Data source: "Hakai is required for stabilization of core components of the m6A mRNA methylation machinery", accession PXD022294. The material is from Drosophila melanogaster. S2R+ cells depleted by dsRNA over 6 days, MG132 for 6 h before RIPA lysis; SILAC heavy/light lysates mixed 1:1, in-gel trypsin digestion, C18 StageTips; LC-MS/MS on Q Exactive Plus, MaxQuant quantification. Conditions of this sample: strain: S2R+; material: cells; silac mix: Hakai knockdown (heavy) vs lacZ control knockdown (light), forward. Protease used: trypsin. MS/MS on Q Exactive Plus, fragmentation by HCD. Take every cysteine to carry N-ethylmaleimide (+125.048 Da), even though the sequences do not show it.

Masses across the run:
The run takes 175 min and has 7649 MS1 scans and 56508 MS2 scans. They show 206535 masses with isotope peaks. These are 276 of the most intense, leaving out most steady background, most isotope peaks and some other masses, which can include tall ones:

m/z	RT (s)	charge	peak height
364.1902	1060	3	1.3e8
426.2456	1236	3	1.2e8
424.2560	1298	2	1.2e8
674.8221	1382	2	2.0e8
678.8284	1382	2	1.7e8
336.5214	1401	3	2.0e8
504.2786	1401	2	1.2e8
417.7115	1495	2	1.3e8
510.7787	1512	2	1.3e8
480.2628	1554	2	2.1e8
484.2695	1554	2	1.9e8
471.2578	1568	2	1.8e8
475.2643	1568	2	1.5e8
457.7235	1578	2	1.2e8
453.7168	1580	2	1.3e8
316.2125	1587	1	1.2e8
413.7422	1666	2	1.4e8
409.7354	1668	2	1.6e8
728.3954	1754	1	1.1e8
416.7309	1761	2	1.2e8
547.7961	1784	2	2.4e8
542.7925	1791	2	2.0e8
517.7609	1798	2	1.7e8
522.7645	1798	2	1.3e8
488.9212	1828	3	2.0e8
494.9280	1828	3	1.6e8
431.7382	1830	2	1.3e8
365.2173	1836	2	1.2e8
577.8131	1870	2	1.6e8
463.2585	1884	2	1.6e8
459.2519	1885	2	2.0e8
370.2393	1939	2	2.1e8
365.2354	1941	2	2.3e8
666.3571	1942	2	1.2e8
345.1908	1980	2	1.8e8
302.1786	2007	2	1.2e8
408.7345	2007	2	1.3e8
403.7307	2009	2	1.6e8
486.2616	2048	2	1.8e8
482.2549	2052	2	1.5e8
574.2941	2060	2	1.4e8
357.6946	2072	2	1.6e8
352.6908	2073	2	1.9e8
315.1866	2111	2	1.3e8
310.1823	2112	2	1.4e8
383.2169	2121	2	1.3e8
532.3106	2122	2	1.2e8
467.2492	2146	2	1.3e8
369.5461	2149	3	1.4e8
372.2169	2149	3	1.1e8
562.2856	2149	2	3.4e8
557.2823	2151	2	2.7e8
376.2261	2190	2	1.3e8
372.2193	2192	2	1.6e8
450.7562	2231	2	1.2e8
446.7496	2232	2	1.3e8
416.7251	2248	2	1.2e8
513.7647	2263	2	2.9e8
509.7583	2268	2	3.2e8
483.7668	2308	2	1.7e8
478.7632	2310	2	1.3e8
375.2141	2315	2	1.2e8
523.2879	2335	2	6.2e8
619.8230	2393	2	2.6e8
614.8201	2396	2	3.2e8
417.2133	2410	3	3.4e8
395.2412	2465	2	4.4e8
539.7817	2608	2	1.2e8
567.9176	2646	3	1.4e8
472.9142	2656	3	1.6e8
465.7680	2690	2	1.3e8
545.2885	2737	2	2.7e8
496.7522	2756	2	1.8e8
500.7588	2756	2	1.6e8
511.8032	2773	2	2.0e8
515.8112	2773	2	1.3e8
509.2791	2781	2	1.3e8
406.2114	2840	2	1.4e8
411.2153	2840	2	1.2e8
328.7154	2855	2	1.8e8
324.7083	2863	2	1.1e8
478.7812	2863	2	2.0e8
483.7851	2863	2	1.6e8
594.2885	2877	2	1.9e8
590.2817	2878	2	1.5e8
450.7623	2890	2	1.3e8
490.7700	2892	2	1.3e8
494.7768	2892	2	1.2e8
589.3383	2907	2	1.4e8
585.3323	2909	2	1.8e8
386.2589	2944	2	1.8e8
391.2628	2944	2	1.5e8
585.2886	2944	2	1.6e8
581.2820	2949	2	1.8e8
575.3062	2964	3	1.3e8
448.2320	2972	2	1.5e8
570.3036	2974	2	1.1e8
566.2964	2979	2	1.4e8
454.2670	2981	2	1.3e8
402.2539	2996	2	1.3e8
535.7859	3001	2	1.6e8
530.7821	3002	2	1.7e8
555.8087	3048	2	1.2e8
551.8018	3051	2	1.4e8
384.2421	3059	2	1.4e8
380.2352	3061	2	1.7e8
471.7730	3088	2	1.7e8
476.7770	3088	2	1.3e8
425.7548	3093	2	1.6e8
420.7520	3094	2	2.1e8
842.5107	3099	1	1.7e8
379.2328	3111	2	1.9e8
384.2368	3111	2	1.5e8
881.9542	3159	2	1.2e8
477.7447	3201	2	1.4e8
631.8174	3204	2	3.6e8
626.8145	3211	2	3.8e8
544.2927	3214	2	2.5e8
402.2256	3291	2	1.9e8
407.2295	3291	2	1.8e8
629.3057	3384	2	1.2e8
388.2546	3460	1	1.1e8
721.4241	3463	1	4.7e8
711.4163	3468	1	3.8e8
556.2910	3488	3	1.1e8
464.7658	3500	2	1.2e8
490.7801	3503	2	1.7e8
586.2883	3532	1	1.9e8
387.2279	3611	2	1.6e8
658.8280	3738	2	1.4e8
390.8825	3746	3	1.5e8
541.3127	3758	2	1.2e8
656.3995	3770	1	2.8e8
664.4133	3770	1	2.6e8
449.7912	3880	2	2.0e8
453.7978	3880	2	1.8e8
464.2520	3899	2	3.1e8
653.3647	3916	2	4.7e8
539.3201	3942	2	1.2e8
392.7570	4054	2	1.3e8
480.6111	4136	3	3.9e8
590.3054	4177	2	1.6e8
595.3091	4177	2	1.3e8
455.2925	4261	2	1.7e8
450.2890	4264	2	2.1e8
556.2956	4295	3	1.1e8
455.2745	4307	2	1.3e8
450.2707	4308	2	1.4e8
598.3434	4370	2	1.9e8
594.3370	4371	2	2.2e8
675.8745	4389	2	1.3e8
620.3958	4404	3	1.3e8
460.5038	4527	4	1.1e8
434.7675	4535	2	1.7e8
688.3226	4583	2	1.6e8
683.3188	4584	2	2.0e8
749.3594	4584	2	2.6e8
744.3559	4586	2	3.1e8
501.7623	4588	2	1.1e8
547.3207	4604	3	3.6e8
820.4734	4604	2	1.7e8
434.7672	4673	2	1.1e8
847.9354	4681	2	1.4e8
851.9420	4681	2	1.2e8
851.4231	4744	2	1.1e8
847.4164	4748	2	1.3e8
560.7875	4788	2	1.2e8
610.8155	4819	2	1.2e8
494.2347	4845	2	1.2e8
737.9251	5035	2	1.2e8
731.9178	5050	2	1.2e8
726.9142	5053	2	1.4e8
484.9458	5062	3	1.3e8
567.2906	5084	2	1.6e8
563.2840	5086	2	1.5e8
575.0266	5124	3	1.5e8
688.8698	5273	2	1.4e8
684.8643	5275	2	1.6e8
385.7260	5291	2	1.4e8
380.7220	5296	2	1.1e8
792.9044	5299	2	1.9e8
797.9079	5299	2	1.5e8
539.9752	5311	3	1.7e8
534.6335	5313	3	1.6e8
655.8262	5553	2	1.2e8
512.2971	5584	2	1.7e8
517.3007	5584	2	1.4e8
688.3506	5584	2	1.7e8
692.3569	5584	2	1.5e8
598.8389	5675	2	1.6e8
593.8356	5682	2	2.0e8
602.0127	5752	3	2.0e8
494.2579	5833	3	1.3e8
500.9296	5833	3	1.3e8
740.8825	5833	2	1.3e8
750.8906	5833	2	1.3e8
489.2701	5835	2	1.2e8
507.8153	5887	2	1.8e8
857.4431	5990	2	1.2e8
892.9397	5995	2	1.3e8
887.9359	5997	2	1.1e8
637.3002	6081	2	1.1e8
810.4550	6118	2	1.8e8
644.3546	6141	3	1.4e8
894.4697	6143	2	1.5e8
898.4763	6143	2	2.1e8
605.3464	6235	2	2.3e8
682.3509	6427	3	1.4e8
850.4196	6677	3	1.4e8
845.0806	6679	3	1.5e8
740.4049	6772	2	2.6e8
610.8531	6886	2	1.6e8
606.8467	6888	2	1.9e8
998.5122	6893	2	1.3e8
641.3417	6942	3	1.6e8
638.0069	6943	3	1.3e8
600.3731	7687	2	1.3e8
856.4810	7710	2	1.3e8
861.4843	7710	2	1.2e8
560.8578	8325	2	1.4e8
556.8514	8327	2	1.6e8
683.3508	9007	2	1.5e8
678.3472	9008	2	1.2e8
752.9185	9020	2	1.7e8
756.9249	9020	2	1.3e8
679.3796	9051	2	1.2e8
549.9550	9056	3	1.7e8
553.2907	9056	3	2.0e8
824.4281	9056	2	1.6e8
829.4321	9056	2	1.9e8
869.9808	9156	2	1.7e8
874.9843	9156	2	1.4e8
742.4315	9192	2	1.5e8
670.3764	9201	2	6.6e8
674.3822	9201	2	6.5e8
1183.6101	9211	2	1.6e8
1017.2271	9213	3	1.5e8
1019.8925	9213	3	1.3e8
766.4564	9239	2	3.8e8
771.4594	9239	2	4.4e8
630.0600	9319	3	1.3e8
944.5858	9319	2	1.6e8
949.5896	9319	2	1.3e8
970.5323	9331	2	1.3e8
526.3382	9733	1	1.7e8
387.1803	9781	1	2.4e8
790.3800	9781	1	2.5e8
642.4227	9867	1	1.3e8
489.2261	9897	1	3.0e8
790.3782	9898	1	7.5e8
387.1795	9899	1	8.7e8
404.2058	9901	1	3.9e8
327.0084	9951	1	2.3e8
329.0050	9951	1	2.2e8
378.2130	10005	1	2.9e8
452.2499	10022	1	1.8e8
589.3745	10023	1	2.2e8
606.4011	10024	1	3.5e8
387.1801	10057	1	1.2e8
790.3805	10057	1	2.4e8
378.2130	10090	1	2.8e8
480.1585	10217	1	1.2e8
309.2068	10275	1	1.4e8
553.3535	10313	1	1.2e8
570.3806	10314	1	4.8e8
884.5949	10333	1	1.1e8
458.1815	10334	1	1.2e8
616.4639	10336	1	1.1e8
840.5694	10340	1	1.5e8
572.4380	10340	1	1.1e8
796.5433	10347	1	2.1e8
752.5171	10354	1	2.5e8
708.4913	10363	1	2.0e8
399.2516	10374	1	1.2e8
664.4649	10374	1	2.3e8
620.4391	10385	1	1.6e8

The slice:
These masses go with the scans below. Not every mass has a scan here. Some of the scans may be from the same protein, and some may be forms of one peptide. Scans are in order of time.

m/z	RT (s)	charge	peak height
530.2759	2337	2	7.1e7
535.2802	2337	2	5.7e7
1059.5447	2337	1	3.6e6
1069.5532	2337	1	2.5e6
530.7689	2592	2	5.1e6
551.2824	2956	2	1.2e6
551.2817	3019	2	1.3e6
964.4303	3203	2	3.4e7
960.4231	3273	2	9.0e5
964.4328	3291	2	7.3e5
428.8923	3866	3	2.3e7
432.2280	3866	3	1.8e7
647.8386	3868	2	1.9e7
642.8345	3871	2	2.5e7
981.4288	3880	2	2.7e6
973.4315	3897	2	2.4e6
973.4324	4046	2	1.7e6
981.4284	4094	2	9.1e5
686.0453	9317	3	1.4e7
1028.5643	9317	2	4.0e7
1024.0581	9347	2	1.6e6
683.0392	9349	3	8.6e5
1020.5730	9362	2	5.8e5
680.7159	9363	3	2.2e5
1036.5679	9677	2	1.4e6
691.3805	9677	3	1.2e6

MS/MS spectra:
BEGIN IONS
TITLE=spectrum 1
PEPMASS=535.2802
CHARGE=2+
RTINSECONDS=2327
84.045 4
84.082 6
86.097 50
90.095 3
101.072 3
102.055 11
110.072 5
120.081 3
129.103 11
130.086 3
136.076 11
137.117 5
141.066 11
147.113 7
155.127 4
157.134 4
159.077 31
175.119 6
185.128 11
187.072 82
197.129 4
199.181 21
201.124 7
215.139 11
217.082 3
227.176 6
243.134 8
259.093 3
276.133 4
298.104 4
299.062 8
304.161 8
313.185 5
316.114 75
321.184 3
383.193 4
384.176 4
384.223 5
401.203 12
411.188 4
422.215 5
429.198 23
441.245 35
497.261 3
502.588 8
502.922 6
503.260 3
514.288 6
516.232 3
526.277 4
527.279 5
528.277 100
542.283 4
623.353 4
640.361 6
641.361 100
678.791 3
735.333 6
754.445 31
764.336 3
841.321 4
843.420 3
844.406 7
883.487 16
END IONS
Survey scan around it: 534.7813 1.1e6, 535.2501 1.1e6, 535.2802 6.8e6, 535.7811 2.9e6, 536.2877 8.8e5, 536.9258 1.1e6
Top hit: GEEILSGAQR(+10) 99%
Source protein: Aspartate--tRNA ligase, cytoplasmic (AspRS, Q7K0E6)
Assigned peaks: imm E-H2O 84.045 | imm L/I 86.097 | imm Q 101.072 | imm E 102.055 | a2 159.077 | y1 185.128 | b2 187.072 | internal IL-CO 199.181 | internal LS 201.124 | internal EI-CO 215.139 | internal IL 227.176 | internal EI 243.134 | internal EE 259.093 | b3-H2O 298.104 | y2 313.185 | b3 316.114 | y6(2+) 321.184 | y3 384.223 | a4 401.203 | b4-H2O 411.188 | b4 429.198 | y4 441.245 | a5 514.288 | parent-H2O(2+) 526.277 | y5 528.277 | b5 542.283 | y6-H2O 623.353 | y6 641.361 | y7 754.445 | y8 883.487

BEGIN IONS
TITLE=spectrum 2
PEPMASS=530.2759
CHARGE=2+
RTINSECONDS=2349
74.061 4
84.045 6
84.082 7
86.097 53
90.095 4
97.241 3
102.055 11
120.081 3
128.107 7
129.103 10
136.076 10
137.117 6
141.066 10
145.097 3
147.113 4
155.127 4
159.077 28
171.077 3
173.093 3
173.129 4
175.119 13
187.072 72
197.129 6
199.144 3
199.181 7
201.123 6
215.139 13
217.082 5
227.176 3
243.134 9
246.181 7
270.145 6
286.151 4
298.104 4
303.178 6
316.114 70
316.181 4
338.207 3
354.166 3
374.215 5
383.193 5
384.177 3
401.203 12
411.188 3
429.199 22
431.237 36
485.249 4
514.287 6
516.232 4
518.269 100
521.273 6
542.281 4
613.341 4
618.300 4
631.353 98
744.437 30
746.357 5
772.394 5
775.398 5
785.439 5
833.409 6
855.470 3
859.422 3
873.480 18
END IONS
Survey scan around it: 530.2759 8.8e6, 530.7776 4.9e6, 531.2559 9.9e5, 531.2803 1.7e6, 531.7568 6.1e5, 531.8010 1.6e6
Against scan 1, this peptide measures about 10.01 Da lighter. The peaks in common include scan 1's b2, b3, b4 and b5. Shifted by that mass: that scan's y1 to 175.119, y2 to 303.178, y3 to 374.215, y4 to 431.237, y5 to 518.269.
Top hit: GEEILSGAQR 99%
Source protein: Aspartate--tRNA ligase, cytoplasmic (AspRS, Q7K0E6)
Assigned peaks: imm E-H2O 84.045 | imm L/I 86.097 | imm E 102.055 | a2 159.077 | internal LS-CO 173.129 | y1 175.119 | b2 187.072 | internal IL-CO 199.181 | internal LS 201.123 | internal EI-CO 215.139 | internal IL 227.176 | internal EI 243.134 | y2-NH3 286.151 | b3-H2O 298.104 | y2 303.178 | b3 316.114 | y6(2+) 316.181 | y3 374.215 | a4 401.203 | b4-H2O 411.188 | b4 429.199 | y4 431.237 | a5 514.287 | y5 518.269 | parent-H2O(2+) 521.273 | b5 542.281 | y6-H2O 613.341 | y6 631.353 | y7 744.437 | y8-H2O 855.470 | y8 873.480

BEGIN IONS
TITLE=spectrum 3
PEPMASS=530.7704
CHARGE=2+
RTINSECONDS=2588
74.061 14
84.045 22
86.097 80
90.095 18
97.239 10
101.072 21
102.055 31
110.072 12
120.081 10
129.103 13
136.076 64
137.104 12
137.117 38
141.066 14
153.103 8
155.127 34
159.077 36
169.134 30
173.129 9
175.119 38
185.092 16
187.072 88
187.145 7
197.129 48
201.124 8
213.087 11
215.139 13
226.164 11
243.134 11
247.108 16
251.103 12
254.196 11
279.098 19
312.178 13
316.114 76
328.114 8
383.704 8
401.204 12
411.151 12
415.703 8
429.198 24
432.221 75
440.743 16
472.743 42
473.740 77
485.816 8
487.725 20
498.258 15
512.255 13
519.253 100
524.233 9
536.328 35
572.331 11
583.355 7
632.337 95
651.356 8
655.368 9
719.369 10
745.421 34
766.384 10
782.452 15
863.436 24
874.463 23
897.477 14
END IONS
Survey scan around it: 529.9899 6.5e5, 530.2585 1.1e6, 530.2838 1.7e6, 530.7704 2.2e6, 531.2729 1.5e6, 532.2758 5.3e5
Relative to scan 2, the neutral mass is about 0.99 Da heavier. Recurring here: that scan's b2, b3, b4 and y1. Shifted by that mass: that scan's y4 to 432.221, y5 to 519.253, y6 to 632.337, y7 to 745.421, y8 to 874.463.
Top hit: GEEILSGAQ(deam)R 95%
Source protein: Aspartate--tRNA ligase, cytoplasmic (AspRS, Q7K0E6)
Assigned peaks: imm E-H2O 84.045 | imm L/I 86.097 | imm E 102.055 | a2 159.077 | internal LS-CO 173.129 | y1 175.119 | b2 187.072 | internal LS 201.124 | internal EI-CO 215.139 | internal EI 243.134 | b3 316.114 | a4 401.204 | b4 429.198 | y4 432.221 | y5 519.253 | y6 632.337 | y7 745.421 | y8 874.463

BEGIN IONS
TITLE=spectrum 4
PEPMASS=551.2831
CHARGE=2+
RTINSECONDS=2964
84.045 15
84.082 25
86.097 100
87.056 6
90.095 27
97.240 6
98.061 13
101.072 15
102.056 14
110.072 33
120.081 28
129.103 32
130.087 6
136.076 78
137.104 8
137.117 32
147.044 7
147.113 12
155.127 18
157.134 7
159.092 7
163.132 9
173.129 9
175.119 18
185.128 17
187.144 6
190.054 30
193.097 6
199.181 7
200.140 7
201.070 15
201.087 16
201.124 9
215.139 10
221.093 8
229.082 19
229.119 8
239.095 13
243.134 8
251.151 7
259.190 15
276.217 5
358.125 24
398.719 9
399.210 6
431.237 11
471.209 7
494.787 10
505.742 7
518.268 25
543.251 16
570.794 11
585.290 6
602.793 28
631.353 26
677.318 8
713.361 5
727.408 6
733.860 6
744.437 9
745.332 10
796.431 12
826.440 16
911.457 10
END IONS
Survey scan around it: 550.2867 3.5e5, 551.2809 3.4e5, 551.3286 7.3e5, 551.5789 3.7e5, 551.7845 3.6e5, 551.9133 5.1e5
Compared with scan 2, this peptide measures about 42.01 Da heavier. Shared peaks include that scan's y1, y4, y5, y6 and y7. Moved by the same mass: that scan's b2 to 229.082, b3 to 358.125, b4 to 471.209.
Top hit: (ac)-GEEILSGAQR 85%; else none of these 15%
Source protein: Aspartate--tRNA ligase, cytoplasmic (AspRS, Q7K0E6)
Assigned peaks: imm E-H2O 84.045 | imm L/I 86.097 | imm Q 101.072 | imm E 102.056 | y1 175.119 | a2 201.087 | b2 229.082 | b3 358.125 | y4 431.237 | b4 471.209 | y5 518.268 | y6 631.353 | y7-NH3 727.408 | y7 744.437

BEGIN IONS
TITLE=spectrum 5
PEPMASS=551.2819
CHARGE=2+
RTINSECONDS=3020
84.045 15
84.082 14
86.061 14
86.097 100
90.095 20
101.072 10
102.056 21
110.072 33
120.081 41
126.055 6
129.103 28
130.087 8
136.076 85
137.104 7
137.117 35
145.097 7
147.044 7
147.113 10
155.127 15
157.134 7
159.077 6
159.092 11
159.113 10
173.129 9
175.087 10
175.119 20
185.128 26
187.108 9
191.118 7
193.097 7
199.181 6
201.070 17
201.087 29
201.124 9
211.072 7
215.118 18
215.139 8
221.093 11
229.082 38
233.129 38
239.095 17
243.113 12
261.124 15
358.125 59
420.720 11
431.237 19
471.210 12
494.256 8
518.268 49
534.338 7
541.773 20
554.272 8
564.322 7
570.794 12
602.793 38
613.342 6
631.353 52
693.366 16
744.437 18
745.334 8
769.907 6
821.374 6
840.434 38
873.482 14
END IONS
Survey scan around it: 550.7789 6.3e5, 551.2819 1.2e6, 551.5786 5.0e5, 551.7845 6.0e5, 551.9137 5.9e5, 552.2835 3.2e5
Same precursor as scan 4. Recurring here: that scan's b2, b3, b4, y1, y4, y5, y6 and y7.
Top hit: (ac)-GEEILSGAQR 85%; else none of these 15%
Source protein: Aspartate--tRNA ligase, cytoplasmic (AspRS, Q7K0E6)
Assigned peaks: imm E-H2O 84.045 | imm L/I 86.097 | imm Q 101.072 | imm E 102.056 | y1 175.119 | a2 201.087 | b2-H2O 211.072 | b2 229.082 | b3 358.125 | y4 431.237 | b4 471.210 | y5 518.268 | y6-H2O 613.342 | y6 631.353 | y7 744.437 | y8 873.482

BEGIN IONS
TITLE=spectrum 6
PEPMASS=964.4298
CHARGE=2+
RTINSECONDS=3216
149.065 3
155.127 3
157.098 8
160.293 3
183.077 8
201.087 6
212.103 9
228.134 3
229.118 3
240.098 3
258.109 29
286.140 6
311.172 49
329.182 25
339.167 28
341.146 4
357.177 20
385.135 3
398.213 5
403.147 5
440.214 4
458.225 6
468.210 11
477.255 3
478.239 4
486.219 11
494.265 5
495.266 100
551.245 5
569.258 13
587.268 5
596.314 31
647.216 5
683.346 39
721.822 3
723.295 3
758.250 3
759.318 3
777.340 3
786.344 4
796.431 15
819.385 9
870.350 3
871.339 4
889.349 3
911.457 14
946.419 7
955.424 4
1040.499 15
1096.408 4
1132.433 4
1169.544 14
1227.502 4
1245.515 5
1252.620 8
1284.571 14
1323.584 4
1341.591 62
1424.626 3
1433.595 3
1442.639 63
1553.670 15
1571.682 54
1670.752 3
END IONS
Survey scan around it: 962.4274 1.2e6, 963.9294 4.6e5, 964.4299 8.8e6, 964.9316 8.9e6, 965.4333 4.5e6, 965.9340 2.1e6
Top hit: EAGVETGDEEDLSTPNEK(+8) 99%
Source protein: Aspartate--tRNA ligase, cytoplasmic (AspRS, Q7K0E6)
Assigned peaks: y1 155.127 | internal GV 157.098 | b2-H2O 183.077 | b2 201.087 | internal PN 212.103 | internal AGV 228.134 | internal VE 229.118 | b3-H2O 240.098 | b3 258.109 | internal GVE 286.140 | a4 329.182 | b4-H2O 339.167 | internal PNE 341.146 | b4 357.177 | y3 398.213 | internal ETGD 403.147 | a5 458.225 | b5-H2O 468.210 | y4-H2O 477.255 | y4-NH3 478.239 | b5 486.219 | y4 495.266 | b6-H2O 569.258 | b6 587.268 | y5 596.314 | y6 683.346 | y13(2+) 721.822 | b8 759.318 | y14-H2O(2+) 777.340 | y14(2+) 786.344 | y7 796.431 | b9-H2O 870.350 | y8 911.457 | parent-H2O(2+) 955.424 | y9 1040.499 | b11 1132.433 | y10 1169.544 | b12-H2O 1227.502 | b12 1245.515 | y11 1284.571 | y12-H2O 1323.584 | y12 1341.591 | y13-H2O 1424.626 | b14 1433.595 | y13 1442.639 | y14-H2O 1553.670 | y14 1571.682 | y15 1670.752

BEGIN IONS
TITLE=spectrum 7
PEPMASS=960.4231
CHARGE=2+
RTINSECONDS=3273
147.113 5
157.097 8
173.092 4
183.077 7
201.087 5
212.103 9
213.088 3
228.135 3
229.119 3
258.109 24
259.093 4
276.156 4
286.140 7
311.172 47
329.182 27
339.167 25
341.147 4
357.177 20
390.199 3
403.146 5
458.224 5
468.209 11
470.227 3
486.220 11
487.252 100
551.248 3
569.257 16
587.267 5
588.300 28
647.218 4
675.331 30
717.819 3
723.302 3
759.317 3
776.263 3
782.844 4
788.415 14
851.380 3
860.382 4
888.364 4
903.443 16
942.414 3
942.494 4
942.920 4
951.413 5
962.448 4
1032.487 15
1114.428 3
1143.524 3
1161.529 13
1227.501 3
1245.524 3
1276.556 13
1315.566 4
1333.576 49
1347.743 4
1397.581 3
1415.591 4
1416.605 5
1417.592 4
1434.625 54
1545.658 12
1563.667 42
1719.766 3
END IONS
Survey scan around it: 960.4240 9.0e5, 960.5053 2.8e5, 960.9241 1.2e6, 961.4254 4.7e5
Compared with scan 6, this peptide measures about 8.01 Da lighter. Shared peaks include that scan's b2, b3, b4, b5, b6, b8 and b12. Shifted by that mass: scan 6's y1 to 147.113, y3 to 390.199, y4 to 487.252, y5 to 588.300, y6 to 675.331.
Top hit: EAGVETGDEEDLSTPNEK 99%
Source protein: Aspartate--tRNA ligase, cytoplasmic (AspRS, Q7K0E6)
Assigned peaks: y1 147.113 | internal GV 157.097 | a2 173.092 | b2-H2O 183.077 | b2 201.087 | internal PN 212.103 | internal AGV 228.135 | internal VE 229.119 | b3 258.109 | internal EE 259.093 | y2 276.156 | internal GVE 286.140 | a4 329.182 | b4-H2O 339.167 | internal PNE 341.147 | b4 357.177 | y3 390.199 | internal ETGD 403.146 | a5 458.224 | b5-H2O 468.209 | y4-NH3 470.227 | b5 486.220 | y4 487.252 | b6-H2O 569.257 | b6 587.267 | y5 588.300 | y6 675.331 | y13(2+) 717.819 | b8 759.317 | y7 788.415 | y16-H2O(2+) 851.380 | y16(2+) 860.382 | b9 888.364 | y8 903.443 | parent-H2O(2+) 951.413 | y9 1032.487 | b11-H2O 1114.428 | y10-H2O 1143.524 | y10 1161.529 | b12-H2O 1227.501 | b12 1245.524 | y11 1276.556 | y12-H2O 1315.566 | y12 1333.576 | b14-H2O 1415.591 | y13-H2O 1416.605 | y13-NH3 1417.592 | y13 1434.625 | y14-H2O 1545.658 | y14 1563.667 | y16 1719.766

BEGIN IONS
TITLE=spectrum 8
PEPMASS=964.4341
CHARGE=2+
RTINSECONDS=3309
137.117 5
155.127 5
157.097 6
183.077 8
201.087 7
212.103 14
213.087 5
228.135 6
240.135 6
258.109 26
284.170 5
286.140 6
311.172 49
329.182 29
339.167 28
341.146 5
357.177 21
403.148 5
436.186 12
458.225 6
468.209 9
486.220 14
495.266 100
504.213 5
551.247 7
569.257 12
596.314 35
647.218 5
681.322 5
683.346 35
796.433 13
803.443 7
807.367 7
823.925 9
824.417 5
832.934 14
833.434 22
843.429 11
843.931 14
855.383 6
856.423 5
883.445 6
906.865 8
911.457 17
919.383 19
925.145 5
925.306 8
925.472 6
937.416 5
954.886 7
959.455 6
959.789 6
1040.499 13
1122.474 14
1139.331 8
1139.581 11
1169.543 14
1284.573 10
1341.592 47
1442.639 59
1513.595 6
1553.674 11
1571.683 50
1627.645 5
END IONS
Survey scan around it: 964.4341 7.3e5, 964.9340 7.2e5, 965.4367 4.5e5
Same precursor as scan 6, but 2 min later. The peaks in common include that scan's y7, y8, y9, y10, y11, y12, y13 and y14.
Top hit: EAGVETGDEEDLSTPNEK(+8) 99%
Source protein: Aspartate--tRNA ligase, cytoplasmic (AspRS, Q7K0E6)
Assigned peaks: y1-H2O 137.117 | y1 155.127 | internal GV 157.097 | b2-H2O 183.077 | b2 201.087 | internal PN 212.103 | internal AGV 228.135 | b3 258.109 | y2 284.170 | internal GVE 286.140 | a4 329.182 | b4-H2O 339.167 | internal PNE 341.146 | b4 357.177 | internal ETGD 403.148 | a5 458.225 | b5-H2O 468.209 | b5 486.220 | y4 495.266 | b6-H2O 569.257 | y5 596.314 | y6 683.346 | y7 796.433 | y16-H2O(2+) 855.383 | y8 911.457 | y9 1040.499 | y10 1169.543 | y11 1284.573 | y12 1341.592 | y13 1442.639 | y14-H2O 1553.674 | y14 1571.683

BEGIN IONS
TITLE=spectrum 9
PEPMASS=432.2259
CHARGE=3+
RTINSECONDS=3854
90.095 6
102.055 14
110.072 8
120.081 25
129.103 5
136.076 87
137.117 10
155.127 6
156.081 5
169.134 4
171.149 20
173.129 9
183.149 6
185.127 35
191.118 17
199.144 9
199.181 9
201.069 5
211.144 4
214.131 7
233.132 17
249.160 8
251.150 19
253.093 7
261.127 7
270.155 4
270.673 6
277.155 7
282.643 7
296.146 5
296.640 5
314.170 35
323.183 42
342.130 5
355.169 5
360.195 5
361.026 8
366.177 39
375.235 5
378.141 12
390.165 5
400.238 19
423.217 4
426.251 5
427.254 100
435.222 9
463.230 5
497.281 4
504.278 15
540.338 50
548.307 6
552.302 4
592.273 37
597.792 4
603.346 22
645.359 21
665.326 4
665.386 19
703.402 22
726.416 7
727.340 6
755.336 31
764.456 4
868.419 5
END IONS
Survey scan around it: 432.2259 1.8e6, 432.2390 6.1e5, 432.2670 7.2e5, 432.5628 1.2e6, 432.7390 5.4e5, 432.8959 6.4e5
Top hit: IHDPEYLIER(+10) 90%
Source protein: Aspartate--tRNA ligase, cytoplasmic (AspRS, Q7K0E6)
Assigned peaks: imm E 102.055 | imm H 110.072 | imm Y 136.076 | y1 185.127 | y3(2+) 214.131 | internal YL-CO 249.160 | b2 251.150 | internal HD 253.093 | y4(2+) 270.673 | internal YL 277.155 | b5(2+) 296.640 | y2 314.170 | internal DPE 342.130 | b3 366.177 | internal PEY 390.165 | y3 427.254 | b4 463.230 | y4 540.338 | b5 592.273 | y5 703.402 | a6 727.340 | b6 755.336 | b7 868.419

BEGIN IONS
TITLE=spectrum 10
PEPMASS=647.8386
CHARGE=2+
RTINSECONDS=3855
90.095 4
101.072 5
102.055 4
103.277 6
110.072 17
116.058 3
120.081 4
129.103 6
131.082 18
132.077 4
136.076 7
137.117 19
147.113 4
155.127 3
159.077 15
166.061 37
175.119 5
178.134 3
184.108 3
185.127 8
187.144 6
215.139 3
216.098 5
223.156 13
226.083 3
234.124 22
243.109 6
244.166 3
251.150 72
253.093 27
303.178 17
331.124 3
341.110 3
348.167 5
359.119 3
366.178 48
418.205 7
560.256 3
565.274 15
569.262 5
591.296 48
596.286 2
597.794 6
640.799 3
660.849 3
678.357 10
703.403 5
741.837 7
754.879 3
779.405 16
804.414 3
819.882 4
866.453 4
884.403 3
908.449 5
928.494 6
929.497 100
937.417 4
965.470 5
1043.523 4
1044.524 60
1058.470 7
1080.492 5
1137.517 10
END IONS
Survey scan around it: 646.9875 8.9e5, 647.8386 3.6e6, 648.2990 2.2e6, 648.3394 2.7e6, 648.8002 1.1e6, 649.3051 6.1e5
The same neutral mass as scan 9, at another charge and at about the same time. Shared peaks include scan 9's b2, b3, y1 and y5.
Top hit: IHDPEYLIER(+10) 99%
Source protein: Aspartate--tRNA ligase, cytoplasmic (AspRS, Q7K0E6)
Assigned peaks: imm E 102.055 | imm H 110.072 | imm Y 136.076 | y1 185.127 | a2 223.156 | b2 251.150 | internal HD 253.093 | b3-H2O 348.167 | b3 366.178 | y9(2+) 591.296 | y5 703.403 | y7 929.497 | y8 1044.524

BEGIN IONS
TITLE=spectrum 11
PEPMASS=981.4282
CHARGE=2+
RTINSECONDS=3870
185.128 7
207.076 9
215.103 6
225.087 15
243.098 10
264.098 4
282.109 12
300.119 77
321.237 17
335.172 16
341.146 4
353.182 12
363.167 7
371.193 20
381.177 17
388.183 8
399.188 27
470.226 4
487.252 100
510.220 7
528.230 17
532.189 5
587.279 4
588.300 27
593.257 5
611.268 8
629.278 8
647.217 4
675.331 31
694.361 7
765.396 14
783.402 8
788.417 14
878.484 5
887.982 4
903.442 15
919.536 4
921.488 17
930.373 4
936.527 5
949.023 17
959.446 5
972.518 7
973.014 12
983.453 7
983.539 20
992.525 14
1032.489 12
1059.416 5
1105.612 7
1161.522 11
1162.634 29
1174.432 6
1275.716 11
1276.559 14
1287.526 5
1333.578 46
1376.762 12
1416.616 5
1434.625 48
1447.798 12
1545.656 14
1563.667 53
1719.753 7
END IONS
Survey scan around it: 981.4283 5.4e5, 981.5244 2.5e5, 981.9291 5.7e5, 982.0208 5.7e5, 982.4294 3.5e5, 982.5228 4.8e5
Top hit: (ac)-EAGVETGDEEDLSTPNEK 30%; else none of these 70%
Source protein: Aspartate--tRNA ligase, cytoplasmic (AspRS, Q7K0E6), if the peptide is right
Assigned peaks: a2 215.103 | b2-H2O 225.087 | b2 243.098 | b3-H2O 282.109 | b3 300.119 | internal PNE 341.146 | a4 371.193 | b4-H2O 381.177 | b4 399.188 | y4-NH3 470.226 | y4 487.252 | b5-H2O 510.220 | b5 528.230 | y5 588.300 | b6-H2O 611.268 | b6 629.278 | y6 675.331 | y7 788.417 | y8 903.442 | b9 930.373 | y9 1032.489 | b10 1059.416 | y10 1161.522 | b11 1174.432 | y11 1276.559 | b12 1287.526 | y12 1333.578 | y13-H2O 1416.616 | y13 1434.625 | y14-H2O 1545.656 | y14 1563.667 | y16 1719.753

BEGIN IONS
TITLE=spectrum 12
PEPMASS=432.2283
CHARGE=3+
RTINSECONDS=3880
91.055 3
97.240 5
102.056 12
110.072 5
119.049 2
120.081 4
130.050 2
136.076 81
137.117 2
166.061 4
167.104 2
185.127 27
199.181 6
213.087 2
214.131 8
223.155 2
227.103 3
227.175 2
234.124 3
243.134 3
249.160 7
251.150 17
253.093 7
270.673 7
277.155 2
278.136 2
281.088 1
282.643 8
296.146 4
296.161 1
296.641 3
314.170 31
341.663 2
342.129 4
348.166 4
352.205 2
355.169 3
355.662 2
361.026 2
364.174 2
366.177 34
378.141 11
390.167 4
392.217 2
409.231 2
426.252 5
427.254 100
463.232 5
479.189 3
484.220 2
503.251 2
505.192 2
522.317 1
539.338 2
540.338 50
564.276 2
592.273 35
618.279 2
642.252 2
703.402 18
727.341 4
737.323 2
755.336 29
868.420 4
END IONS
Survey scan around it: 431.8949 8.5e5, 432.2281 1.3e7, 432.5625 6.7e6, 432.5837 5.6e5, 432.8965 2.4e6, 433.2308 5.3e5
Same neutral mass as scan 10, at another charge and at about the same time. Recurring here: scan 10's b2, b3, y1 and y5.
Top hit: IHDPEYLIER(+10) 99%
Source protein: Aspartate--tRNA ligase, cytoplasmic (AspRS, Q7K0E6)
Assigned peaks: imm E 102.056 | imm H 110.072 | imm Y 136.076 | y1 185.127 | internal LI-CO 199.181 | internal DP 213.087 | y3(2+) 214.131 | a2 223.155 | internal PE 227.103 | internal LI 227.175 | internal IE 243.134 | internal YL-CO 249.160 | b2 251.150 | internal HD 253.093 | y4(2+) 270.673 | internal YL 277.155 | y2-H2O 296.161 | b5(2+) 296.641 | y2 314.170 | internal DPE 342.129 | b3-H2O 348.166 | y5(2+) 352.205 | b3 366.177 | internal PEY 390.167 | y3 427.254 | b4 463.232 | internal HDPE 479.189 | internal PEYL 503.251 | internal DPEY 505.192 | y4 540.338 | a5 564.276 | b5 592.273 | y5 703.402 | a6 727.341 | b6-H2O 737.323 | b6 755.336 | b7 868.420

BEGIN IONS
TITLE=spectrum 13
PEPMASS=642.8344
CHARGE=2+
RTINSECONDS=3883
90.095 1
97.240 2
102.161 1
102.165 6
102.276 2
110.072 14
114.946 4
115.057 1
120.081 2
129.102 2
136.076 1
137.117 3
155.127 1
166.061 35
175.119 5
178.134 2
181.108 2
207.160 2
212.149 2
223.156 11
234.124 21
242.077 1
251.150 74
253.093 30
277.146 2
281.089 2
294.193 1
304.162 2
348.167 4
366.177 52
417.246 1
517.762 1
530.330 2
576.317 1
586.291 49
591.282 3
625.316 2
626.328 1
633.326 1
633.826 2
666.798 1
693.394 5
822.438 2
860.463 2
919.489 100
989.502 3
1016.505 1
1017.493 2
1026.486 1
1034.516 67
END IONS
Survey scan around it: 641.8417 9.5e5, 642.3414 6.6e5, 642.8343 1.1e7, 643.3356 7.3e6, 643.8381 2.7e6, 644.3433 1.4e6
Relative to scan 9, the neutral mass is about 10.00 Da lighter. The peaks in common include scan 9's b2 and b3. Moved by the same mass: scan 9's y2 to 304.162, y3 to 417.246, y4 to 530.330, y5 to 693.394.
Top hit: IHDPEYLIER 99%
Source protein: Aspartate--tRNA ligase, cytoplasmic (AspRS, Q7K0E6)
Assigned peaks: imm H 110.072 | imm Y 136.076 | y1 175.119 | a2 223.156 | b2 251.150 | internal HD 253.093 | y2 304.162 | b3-H2O 348.167 | b3 366.177 | y3 417.246 | y8(2+) 517.762 | y4 530.330 | y9(2+) 586.291 | parent-H2O(2+) 633.826 | y5 693.394 | y6 822.438 | y7 919.489 | y8-H2O 1016.505 | y8-NH3 1017.493 | y8 1034.516

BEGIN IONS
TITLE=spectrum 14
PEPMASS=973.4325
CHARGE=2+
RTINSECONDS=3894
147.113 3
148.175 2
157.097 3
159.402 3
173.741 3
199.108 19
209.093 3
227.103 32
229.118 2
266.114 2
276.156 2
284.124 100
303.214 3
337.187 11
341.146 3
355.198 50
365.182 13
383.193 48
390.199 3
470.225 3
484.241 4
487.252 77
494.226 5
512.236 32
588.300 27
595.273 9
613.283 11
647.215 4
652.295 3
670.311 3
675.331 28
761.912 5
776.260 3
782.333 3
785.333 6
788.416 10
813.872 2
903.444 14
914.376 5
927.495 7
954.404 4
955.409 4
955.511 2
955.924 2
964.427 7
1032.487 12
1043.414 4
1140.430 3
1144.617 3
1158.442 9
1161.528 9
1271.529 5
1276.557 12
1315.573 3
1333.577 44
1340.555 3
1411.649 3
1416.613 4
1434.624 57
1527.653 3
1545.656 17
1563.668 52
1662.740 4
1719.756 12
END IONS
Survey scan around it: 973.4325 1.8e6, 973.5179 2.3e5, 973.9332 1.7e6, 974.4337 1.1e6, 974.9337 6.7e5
Compared with scan 7, the neutral mass is about 26.02 Da heavier. Shared peaks include scan 7's y8, y9, y10, y11, y12, y13, y14 and y16. Moved by the same mass: that scan's b2 to 227.103, b3 to 284.124, b4 to 383.193, b5 to 512.236, b6 to 613.283.
Top hit: (+26)-EAGVETGDEEDLSTPNEK 75%; else none of these 25%
Source protein: Aspartate--tRNA ligase, cytoplasmic (AspRS, Q7K0E6), if the peptide is right
Assigned peaks: y1 147.113 | internal GV 157.097 | a2 199.108 | b2-H2O 209.093 | b2 227.103 | internal VE 229.118 | b3-H2O 266.114 | y2 276.156 | b3 284.124 | internal PNE 341.146 | a4 355.198 | b4-H2O 365.182 | b4 383.193 | y3 390.199 | y4-NH3 470.225 | a5 484.241 | y4 487.252 | b5-H2O 494.226 | b5 512.236 | y5 588.300 | b6-H2O 595.273 | b6 613.283 | b7-H2O 652.295 | b7 670.311 | y6 675.331 | y14(2+) 782.333 | b8 785.333 | y7 788.416 | y8 903.444 | b9 914.376 | parent-H2O(2+) 964.427 | y9 1032.487 | b10 1043.414 | b11-H2O 1140.430 | b11 1158.442 | y10 1161.528 | b12 1271.529 | y11 1276.557 | y12-H2O 1315.573 | y12 1333.577 | b13-H2O 1340.555 | y13-H2O 1416.613 | y13 1434.624 | y14-H2O 1545.656 | y14 1563.668 | y15 1662.740 | y16 1719.756

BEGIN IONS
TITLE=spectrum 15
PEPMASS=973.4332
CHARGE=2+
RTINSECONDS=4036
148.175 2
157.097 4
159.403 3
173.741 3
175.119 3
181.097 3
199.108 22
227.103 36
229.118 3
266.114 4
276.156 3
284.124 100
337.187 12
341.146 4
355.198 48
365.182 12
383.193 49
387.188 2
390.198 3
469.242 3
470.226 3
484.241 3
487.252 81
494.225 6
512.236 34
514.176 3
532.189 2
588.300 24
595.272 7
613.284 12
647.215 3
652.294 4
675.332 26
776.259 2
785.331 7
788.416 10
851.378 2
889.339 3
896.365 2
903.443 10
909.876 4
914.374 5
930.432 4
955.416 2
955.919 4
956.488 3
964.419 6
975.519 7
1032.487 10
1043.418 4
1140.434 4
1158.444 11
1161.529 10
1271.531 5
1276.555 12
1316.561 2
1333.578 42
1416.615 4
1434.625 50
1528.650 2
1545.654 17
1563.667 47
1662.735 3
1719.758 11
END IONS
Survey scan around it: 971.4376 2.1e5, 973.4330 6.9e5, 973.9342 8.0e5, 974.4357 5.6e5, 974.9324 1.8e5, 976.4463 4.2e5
Compared with scan 7, this peptide measures about 26.02 Da heavier. The peaks in common include that scan's y8, y9, y10, y11, y12, y13, y14 and y16. Shifted by that mass: scan 7's b2 to 227.103, b3 to 284.124, b4 to 383.193, b5 to 512.236, b6 to 613.284.
Top hit: (+26)-EAGVETGDEEDLSTPNEK 90%
Source protein: Aspartate--tRNA ligase, cytoplasmic (AspRS, Q7K0E6)
Assigned peaks: internal GV 157.097 | a2 199.108 | b2 227.103 | internal VE 229.118 | b3-H2O 266.114 | y2 276.156 | b3 284.124 | internal PNE 341.146 | a4 355.198 | b4-H2O 365.182 | b4 383.193 | internal GVET 387.188 | y3 390.198 | y4-H2O 469.242 | y4-NH3 470.226 | a5 484.241 | y4 487.252 | b5-H2O 494.225 | b5 512.236 | y5 588.300 | b6-H2O 595.272 | b6 613.284 | b7-H2O 652.294 | y6 675.332 | b8 785.331 | y7 788.416 | y16-H2O(2+) 851.378 | b9-H2O 896.365 | y8 903.443 | b9 914.374 | parent-H2O(2+) 964.419 | y9 1032.487 | b10 1043.418 | b11-H2O 1140.434 | b11 1158.444 | y10 1161.529 | b12 1271.531 | y11 1276.555 | y12-NH3 1316.561 | y12 1333.578 | y13-H2O 1416.615 | y13 1434.625 | y14-H2O 1545.654 | y14 1563.667 | y15 1662.735 | y16 1719.758

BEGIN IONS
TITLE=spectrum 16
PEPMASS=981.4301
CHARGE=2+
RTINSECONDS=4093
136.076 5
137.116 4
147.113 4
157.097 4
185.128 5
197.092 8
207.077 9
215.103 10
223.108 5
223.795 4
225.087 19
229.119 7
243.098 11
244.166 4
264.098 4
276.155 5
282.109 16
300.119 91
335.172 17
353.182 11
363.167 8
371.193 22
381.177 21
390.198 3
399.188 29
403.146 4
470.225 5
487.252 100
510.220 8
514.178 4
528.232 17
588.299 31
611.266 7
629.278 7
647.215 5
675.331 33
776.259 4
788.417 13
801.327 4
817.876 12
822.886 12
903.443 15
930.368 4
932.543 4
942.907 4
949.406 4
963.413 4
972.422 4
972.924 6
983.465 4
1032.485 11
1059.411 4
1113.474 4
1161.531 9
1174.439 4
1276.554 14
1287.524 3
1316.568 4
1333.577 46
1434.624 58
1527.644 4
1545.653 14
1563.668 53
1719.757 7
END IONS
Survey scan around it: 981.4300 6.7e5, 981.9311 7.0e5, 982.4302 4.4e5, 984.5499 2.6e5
Top hit: (ac)-EAGVETGDEEDLSTPNEK 40%; else none of these 60%
Source protein: Aspartate--tRNA ligase, cytoplasmic (AspRS, Q7K0E6), if the peptide is right
Assigned peaks: y1 147.113 | internal GV 157.097 | a2 215.103 | b2-H2O 225.087 | internal VE 229.119 | b2 243.098 | y2 276.155 | b3-H2O 282.109 | b3 300.119 | a4 371.193 | b4-H2O 381.177 | y3 390.198 | b4 399.188 | internal ETGD 403.146 | y4-NH3 470.225 | y4 487.252 | b5-H2O 510.220 | b5 528.232 | y5 588.299 | b6-H2O 611.266 | b6 629.278 | y6 675.331 | y7 788.417 | b8 801.327 | y8 903.443 | b9 930.368 | parent-H2O(2+) 972.422 | parent-H2O(2+)+i 972.924 | y9 1032.485 | b10 1059.411 | y10 1161.531 | b11 1174.439 | y11 1276.554 | b12 1287.524 | y12 1333.577 | y13 1434.624 | y14-H2O 1545.653 | y14 1563.668 | y16 1719.757

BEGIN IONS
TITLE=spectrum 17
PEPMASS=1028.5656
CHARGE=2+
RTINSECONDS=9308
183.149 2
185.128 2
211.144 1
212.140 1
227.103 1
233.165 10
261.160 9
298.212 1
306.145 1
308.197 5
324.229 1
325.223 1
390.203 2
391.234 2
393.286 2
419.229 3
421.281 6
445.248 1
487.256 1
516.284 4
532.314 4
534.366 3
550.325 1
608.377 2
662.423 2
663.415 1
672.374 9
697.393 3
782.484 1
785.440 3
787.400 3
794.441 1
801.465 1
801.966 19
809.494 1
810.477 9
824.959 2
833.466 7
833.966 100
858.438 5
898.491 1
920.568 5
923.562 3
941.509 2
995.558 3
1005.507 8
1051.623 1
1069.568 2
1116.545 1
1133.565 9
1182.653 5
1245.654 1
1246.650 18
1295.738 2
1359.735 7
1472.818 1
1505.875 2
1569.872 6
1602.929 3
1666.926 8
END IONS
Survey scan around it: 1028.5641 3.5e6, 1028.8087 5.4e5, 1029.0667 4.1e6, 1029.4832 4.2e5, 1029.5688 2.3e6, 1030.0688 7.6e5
Top hit: FLEPPLILQFADGVAM(ox)LR(+10) 99%
Source protein: Aspartate--tRNA ligase, cytoplasmic (AspRS, Q7K0E6)
Assigned peaks: internal PL-CO 183.149 | y1 185.128 | internal PL 211.144 | internal EP 227.103 | a2 233.165 | b2 261.160 | y2 298.212 | internal PPL 308.197 | internal PLI 324.229 | b3 390.203 | internal PPLI 421.281 | y3 445.248 | b4 487.256 | y4 516.284 | internal PPLIL 534.366 | y6-CH4SO 608.377 | internal PPLILQ 662.423 | y6 672.374 | b6 697.393 | a7 782.484 | y14(2+) 785.440 | y7 787.400 | y8-CH4SO 794.441 | y15-CH4SO(2+) 801.966 | b7 810.477 | y15-H2O(2+) 824.959 | y15(2+) 833.966 | y8 858.438 | y16(2+) 898.491 | b8 923.562 | y9-CH4SO 941.509 | y9 1005.507 | b9 1051.623 | y10-CH4SO 1069.568 | y10-NH3 1116.545 | y10 1133.565 | y11-CH4SO 1182.653 | y11 1246.650 | y12-CH4SO 1295.738 | y12 1359.735 | y13 1472.818 | y14-CH4SO 1505.875 | y14 1569.872 | y15-CH4SO 1602.929 | y15 1666.926

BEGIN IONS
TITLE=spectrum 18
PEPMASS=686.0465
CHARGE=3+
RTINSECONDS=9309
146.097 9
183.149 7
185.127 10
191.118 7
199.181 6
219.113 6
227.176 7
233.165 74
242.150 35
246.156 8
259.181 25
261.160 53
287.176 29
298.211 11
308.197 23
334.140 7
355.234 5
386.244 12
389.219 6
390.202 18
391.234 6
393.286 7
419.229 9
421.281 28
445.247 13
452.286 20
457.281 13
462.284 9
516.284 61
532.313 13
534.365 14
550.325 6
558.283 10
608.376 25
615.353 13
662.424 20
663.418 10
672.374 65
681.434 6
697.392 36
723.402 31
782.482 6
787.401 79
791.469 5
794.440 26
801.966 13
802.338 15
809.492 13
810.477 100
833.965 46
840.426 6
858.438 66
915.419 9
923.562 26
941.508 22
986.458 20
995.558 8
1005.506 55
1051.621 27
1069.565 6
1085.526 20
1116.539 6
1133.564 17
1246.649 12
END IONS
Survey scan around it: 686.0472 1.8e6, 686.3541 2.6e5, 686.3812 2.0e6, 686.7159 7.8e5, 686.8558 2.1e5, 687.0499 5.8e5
The same neutral mass as scan 17, in a different charge state and at about the same time. The peaks in common include scan 17's y4, y6, y7, y8, y9, y10, y11 and y15(2+).
Top hit: FLEPPLILQFADGVAM(ox)LR(+10) 99%
Source protein: Aspartate--tRNA ligase, cytoplasmic (AspRS, Q7K0E6)
Assigned peaks: y1 185.127 | internal FA-CO 191.118 | internal LI-CO 199.181 | internal FA 219.113 | internal LI 227.176 | a2 233.165 | internal LQ 242.150 | b2 261.160 | y2 298.211 | internal PPL 308.197 | internal FAD 334.140 | internal ILQ 355.234 | internal LQF 389.219 | b3 390.202 | internal PPLI 421.281 | y3 445.247 | y4-CH4SO 452.286 | y4 516.284 | internal PPLIL 534.365 | y10-H2O(2+) 558.283 | y6-CH4SO 608.376 | y5 615.353 | internal PPLILQ 662.424 | y6 672.374 | b6 697.392 | y7-CH4SO 723.402 | a7 782.482 | y7 787.401 | y8-CH4SO 794.440 | y15-CH4SO(2+) 801.966 | b7 810.477 | y15(2+) 833.965 | y8-H2O 840.426 | y8 858.438 | b8 923.562 | y9-CH4SO 941.508 | y9 1005.506 | b9 1051.621 | y10-CH4SO 1069.565 | y10-NH3 1116.539 | y10 1133.564 | y11 1246.649

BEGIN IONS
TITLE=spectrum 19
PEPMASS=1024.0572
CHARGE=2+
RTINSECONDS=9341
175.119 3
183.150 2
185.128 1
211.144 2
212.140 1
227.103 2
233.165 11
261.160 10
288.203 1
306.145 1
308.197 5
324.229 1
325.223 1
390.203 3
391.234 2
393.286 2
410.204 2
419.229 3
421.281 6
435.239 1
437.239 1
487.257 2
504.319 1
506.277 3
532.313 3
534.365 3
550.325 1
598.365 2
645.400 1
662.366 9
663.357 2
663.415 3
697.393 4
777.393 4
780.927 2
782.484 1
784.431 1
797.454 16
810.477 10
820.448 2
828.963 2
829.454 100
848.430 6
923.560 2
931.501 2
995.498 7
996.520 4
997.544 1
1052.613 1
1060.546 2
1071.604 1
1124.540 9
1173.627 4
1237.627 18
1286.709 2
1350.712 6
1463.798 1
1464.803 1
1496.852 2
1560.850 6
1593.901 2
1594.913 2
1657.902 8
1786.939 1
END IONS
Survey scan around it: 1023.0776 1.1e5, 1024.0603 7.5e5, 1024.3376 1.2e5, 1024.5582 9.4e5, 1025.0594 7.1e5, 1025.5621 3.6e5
Against scan 17, the neutral mass is about 9.02 Da lighter. Shared peaks include that scan's b2, b3, b4, b6, b7 and b8. Moved by the same mass: scan 17's y10 to 1124.540, y11 to 1237.627, y12 to 1350.712, y13 to 1463.798, y14 to 1560.850.
Top hit: FLEPPLILQ(deam)FADGVAM(ox)LR 99%
Source protein: Aspartate--tRNA ligase, cytoplasmic (AspRS, Q7K0E6)
Assigned peaks: y1 175.119 | internal PL-CO 183.150 | internal PL 211.144 | internal EP 227.103 | a2 233.165 | b2 261.160 | y2 288.203 | internal PPL 308.197 | internal PLI 324.229 | b3 390.203 | internal PPLI 421.281 | y3 435.239 | internal LEPP 437.239 | b4 487.257 | y4 506.277 | internal PPLIL 534.365 | y6-CH4SO 598.365 | y6 662.366 | b6 697.393 | y7 777.393 | y14(2+) 780.927 | a7 782.484 | y8-CH4SO 784.431 | y15-CH4SO(2+) 797.454 | b7 810.477 | y15-H2O(2+) 820.448 | y15(2+) 829.454 | y8 848.430 | b8 923.560 | y9-CH4SO 931.501 | y9 995.498 | b9 1052.613 | y10-CH4SO 1060.546 | y10 1124.540 | y11-CH4SO 1173.627 | y11 1237.627 | y12-CH4SO 1286.709 | y12 1350.712 | y13 1463.798 | y13+i 1464.803 | y14-CH4SO 1496.852 | y14 1560.850 | y15-CH4SO 1593.901 | y15-CH4SO+i 1594.913 | y15 1657.902 | y16 1786.939

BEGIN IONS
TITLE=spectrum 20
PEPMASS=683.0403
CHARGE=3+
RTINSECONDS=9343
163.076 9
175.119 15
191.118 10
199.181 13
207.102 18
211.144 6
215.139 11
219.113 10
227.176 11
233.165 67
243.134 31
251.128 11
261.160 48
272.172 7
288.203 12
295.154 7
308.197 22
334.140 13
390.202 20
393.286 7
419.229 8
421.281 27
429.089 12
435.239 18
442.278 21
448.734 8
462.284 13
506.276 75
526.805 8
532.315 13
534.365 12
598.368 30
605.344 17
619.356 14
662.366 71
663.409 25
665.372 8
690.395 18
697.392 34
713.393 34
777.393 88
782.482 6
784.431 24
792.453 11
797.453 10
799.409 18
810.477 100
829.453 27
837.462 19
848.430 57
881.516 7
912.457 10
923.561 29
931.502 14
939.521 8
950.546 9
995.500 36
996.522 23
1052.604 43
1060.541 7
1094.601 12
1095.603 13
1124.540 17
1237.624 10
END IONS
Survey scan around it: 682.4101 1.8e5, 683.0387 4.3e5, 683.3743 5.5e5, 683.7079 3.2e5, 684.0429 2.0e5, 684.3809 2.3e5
The same neutral mass as scan 19, in a different charge state and at about the same time. Shared peaks include scan 19's y4, y6, y7, y8, y9, y10, y11 and y15(2+).
Top hit: FLEPPLILQ(deam)FADGVAM(ox)LR 99%
Source protein: Aspartate--tRNA ligase, cytoplasmic (AspRS, Q7K0E6)
Assigned peaks: y1 175.119 | internal FA-CO 191.118 | internal LI-CO 199.181 | internal PL 211.144 | internal LE-CO 215.139 | internal FA 219.113 | internal LI 227.176 | a2 233.165 | internal LE 243.134 | b2 261.160 | y2 288.203 | internal PPL 308.197 | internal FAD 334.140 | b3 390.202 | internal PPLI 421.281 | y3 435.239 | y4-CH4SO 442.278 | y4 506.276 | internal PPLIL 534.365 | y6-CH4SO 598.368 | y5 605.344 | y6 662.366 | internal PPLILQ(deam) 663.409 | b6 697.392 | y7-CH4SO 713.393 | y7 777.393 | a7 782.482 | y8-CH4SO 784.431 | y15-CH4SO(2+) 797.453 | b7 810.477 | y15(2+) 829.453 | y8 848.430 | b8 923.561 | y9-CH4SO 931.502 | y9 995.500 | b9 1052.604 | y10-CH4SO 1060.541 | y10 1124.540 | y11 1237.624

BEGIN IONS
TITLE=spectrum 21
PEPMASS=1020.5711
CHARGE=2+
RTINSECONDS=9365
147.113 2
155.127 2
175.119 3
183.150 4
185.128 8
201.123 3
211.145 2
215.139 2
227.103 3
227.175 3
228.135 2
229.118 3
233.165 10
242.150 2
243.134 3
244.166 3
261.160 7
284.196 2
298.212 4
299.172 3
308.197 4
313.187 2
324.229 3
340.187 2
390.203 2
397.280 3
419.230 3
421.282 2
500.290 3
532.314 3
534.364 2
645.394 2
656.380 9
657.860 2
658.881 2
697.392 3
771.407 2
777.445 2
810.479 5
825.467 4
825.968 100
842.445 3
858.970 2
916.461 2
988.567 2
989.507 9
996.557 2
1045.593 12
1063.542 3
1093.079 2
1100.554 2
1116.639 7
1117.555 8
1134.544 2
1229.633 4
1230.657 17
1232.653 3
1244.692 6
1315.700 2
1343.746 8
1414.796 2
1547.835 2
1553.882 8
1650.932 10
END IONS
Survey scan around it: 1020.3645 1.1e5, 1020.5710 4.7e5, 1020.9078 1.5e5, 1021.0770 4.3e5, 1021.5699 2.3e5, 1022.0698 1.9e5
Compared with scan 17, the neutral mass is about 15.99 Da lighter. The peaks in common include that scan's b2, b3, b6, b7, y1 and y2. Moved by the same mass: scan 17's y4 to 500.290, y6 to 656.380, y7 to 771.407, y8 to 842.445, y9 to 989.507.
Top hit: FLEPPLILQFADGVAMLR(+10) 99%
Source protein: Aspartate--tRNA ligase, cytoplasmic (AspRS, Q7K0E6)
Assigned peaks: internal PL-CO 183.150 | y1 185.128 | internal PL 211.145 | internal LE-CO 215.139 | internal EP 227.103 | internal LI 227.175 | internal GVA 228.135 | a2 233.165 | internal LQ 242.150 | internal LE 243.134 | b2 261.160 | y2 298.212 | internal PPL 308.197 | internal PLI 324.229 | internal LEP 340.187 | b3 390.203 | internal PPLI 421.282 | y4 500.290 | internal PPLIL 534.364 | y6 656.380 | b6 697.392 | y7 771.407 | y14(2+) 777.445 | b7 810.479 | y15(2+) 825.968 | y8 842.445 | y9 989.507 | y10-NH3 1100.554 | y11 1230.657 | y12 1343.746 | y14 1553.882 | y15 1650.932

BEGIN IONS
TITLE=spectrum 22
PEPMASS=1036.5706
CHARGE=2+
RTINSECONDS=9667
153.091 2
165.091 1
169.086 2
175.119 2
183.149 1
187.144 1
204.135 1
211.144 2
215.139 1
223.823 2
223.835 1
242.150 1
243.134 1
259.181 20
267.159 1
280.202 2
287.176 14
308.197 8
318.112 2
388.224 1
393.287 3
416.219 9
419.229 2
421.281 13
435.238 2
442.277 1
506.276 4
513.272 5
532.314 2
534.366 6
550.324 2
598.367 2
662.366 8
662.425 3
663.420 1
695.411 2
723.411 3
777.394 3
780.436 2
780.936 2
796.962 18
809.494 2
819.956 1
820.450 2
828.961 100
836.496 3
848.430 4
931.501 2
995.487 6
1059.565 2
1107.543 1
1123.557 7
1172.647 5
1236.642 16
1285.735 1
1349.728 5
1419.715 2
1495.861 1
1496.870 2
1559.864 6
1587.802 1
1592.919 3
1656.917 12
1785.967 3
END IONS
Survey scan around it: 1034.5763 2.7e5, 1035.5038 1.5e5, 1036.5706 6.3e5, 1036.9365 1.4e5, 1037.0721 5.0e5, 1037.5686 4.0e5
Against scan 19, the neutral mass is about 25.03 Da heavier. Shared peaks include that scan's y1, y3, y4, y6, y7 and y8.
Top hit: (+26)-FLEPPLILQFADGVAM(ox)LR 85%; else none of these 15%
Source protein: Aspartate--tRNA ligase, cytoplasmic (AspRS, Q7K0E6)
Assigned peaks: y1 175.119 | internal PL-CO 183.149 | internal PL 211.144 | internal LE-CO 215.139 | internal LQ 242.150 | internal LE 243.134 | a2 259.181 | b2 287.176 | internal PPL 308.197 | a3 388.224 | b3 416.219 | internal PPLI 421.281 | y3 435.238 | y4-CH4SO 442.277 | y4 506.276 | b4 513.272 | internal PPLIL 534.366 | y6-CH4SO 598.367 | y6 662.366 | internal PPLILQ 662.425 | a6 695.411 | b6 723.411 | y7 777.394 | y14(2+) 780.436 | y14(2+)+i 780.936 | y15-CH4SO(2+) 796.962 | y15-H2O(2+) 819.956 | y15-NH3(2+) 820.450 | y15(2+) 828.961 | b7 836.496 | y8 848.430 | y9-CH4SO 931.501 | y10-CH4SO 1059.565 | y10 1123.557 | y11-CH4SO 1172.647 | y11 1236.642 | y12-CH4SO 1285.735 | y12 1349.728 | y14-CH4SO 1495.861 | y14-CH4SO+i 1496.870 | y14 1559.864 | y15-CH4SO 1592.919 | y15 1656.917 | y16 1785.967

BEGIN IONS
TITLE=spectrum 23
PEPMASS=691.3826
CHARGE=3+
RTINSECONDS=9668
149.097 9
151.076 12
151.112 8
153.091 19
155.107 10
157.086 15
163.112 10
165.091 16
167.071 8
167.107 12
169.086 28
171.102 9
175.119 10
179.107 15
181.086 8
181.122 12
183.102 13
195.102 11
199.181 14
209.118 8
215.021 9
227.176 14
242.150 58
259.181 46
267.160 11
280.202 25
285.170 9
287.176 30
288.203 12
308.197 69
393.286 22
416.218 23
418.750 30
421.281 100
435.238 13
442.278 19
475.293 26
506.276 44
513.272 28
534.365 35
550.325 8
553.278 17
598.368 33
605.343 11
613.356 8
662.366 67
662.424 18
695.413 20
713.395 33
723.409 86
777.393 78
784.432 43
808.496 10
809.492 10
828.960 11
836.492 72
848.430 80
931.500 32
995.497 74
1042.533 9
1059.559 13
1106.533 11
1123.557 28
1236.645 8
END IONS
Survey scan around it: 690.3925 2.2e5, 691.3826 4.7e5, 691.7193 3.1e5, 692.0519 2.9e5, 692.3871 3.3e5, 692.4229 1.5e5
The same neutral mass as scan 22, at another charge and at about the same time. Recurring here: scan 22's y3, y4, y6, y7, y8, y10, y11 and y15(2+).
Top hit: (+26)-FLEPPLILQFADGVAM(ox)LR 80%; else none of these 20%
Source protein: Aspartate--tRNA ligase, cytoplasmic (AspRS, Q7K0E6), if the peptide is right
Assigned peaks: y1 175.119 | internal LI-CO 199.181 | internal LI 227.176 | internal LQ 242.150 | a2 259.181 | b2 287.176 | y2 288.203 | internal PPL 308.197 | b3 416.218 | internal PPLI 421.281 | y3 435.238 | y4-CH4SO 442.278 | y4 506.276 | b4 513.272 | internal PPLIL 534.365 | y10-H2O(2+) 553.278 | y6-CH4SO 598.368 | y5 605.343 | y6 662.366 | internal PPLILQ 662.424 | a6 695.413 | y7-CH4SO 713.395 | b6 723.409 | y7 777.393 | y8-CH4SO 784.432 | a7 808.496 | y15(2+) 828.960 | b7 836.492 | y8 848.430 | y9-CH4SO 931.500 | y9 995.497 | y10-CH4SO 1059.559 | y10-NH3 1106.533 | y10 1123.557 | y11 1236.645

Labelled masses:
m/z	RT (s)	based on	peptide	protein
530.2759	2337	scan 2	GEEILSGAQR	AspRS
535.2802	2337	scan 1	GEEILSGAQR(+10)	AspRS
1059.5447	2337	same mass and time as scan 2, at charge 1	GEEILSGAQR	AspRS
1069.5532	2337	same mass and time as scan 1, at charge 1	GEEILSGAQR(+10)	AspRS
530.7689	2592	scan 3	GEEILSGAQ(deam)R	AspRS
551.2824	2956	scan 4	(ac)-GEEILSGAQR	AspRS
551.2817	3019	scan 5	(ac)-GEEILSGAQR	AspRS
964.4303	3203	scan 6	EAGVETGDEEDLSTPNEK(+8)	AspRS
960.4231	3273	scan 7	EAGVETGDEEDLSTPNEK	AspRS
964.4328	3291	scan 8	EAGVETGDEEDLSTPNEK(+8)	AspRS
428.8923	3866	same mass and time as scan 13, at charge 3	IHDPEYLIER	AspRS
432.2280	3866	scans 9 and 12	IHDPEYLIER(+10)	AspRS
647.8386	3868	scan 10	IHDPEYLIER(+10)	AspRS
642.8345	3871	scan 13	IHDPEYLIER	AspRS
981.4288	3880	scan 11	(ac)-EAGVETGDEEDLSTPNEK (only a guess)	AspRS, if the peptide is right
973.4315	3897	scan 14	(+26)-EAGVETGDEEDLSTPNEK (uncertain)	AspRS, if the peptide is right
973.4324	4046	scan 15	(+26)-EAGVETGDEEDLSTPNEK	AspRS
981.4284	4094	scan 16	(ac)-EAGVETGDEEDLSTPNEK (only a guess)	AspRS, if the peptide is right
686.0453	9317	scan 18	FLEPPLILQFADGVAM(ox)LR(+10)	AspRS
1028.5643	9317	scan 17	FLEPPLILQFADGVAM(ox)LR(+10)	AspRS
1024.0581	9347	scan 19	FLEPPLILQ(deam)FADGVAM(ox)LR	AspRS
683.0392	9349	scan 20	FLEPPLILQ(deam)FADGVAM(ox)LR	AspRS
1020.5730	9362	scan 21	FLEPPLILQFADGVAMLR(+10)	AspRS
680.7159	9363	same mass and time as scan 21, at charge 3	FLEPPLILQFADGVAMLR(+10)	AspRS
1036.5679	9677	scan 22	(+26)-FLEPPLILQFADGVAM(ox)LR	AspRS
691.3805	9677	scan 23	(+26)-FLEPPLILQFADGVAM(ox)LR (uncertain)	AspRS, if the peptide is right

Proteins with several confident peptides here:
- Scans 1, 2, 3, 4, 5, 6, 7, 8, 9, 10, 12, 13, 15, 17, 18, 19, 20, 21 and 22: 4 peptides of Aspartate--tRNA ligase, cytoplasmic (AspRS, Q7K0E6). These scans cover residues 369-404 and 452-471 of its 531 residues. Scans 11, 14, 16 and 23 may belong here too.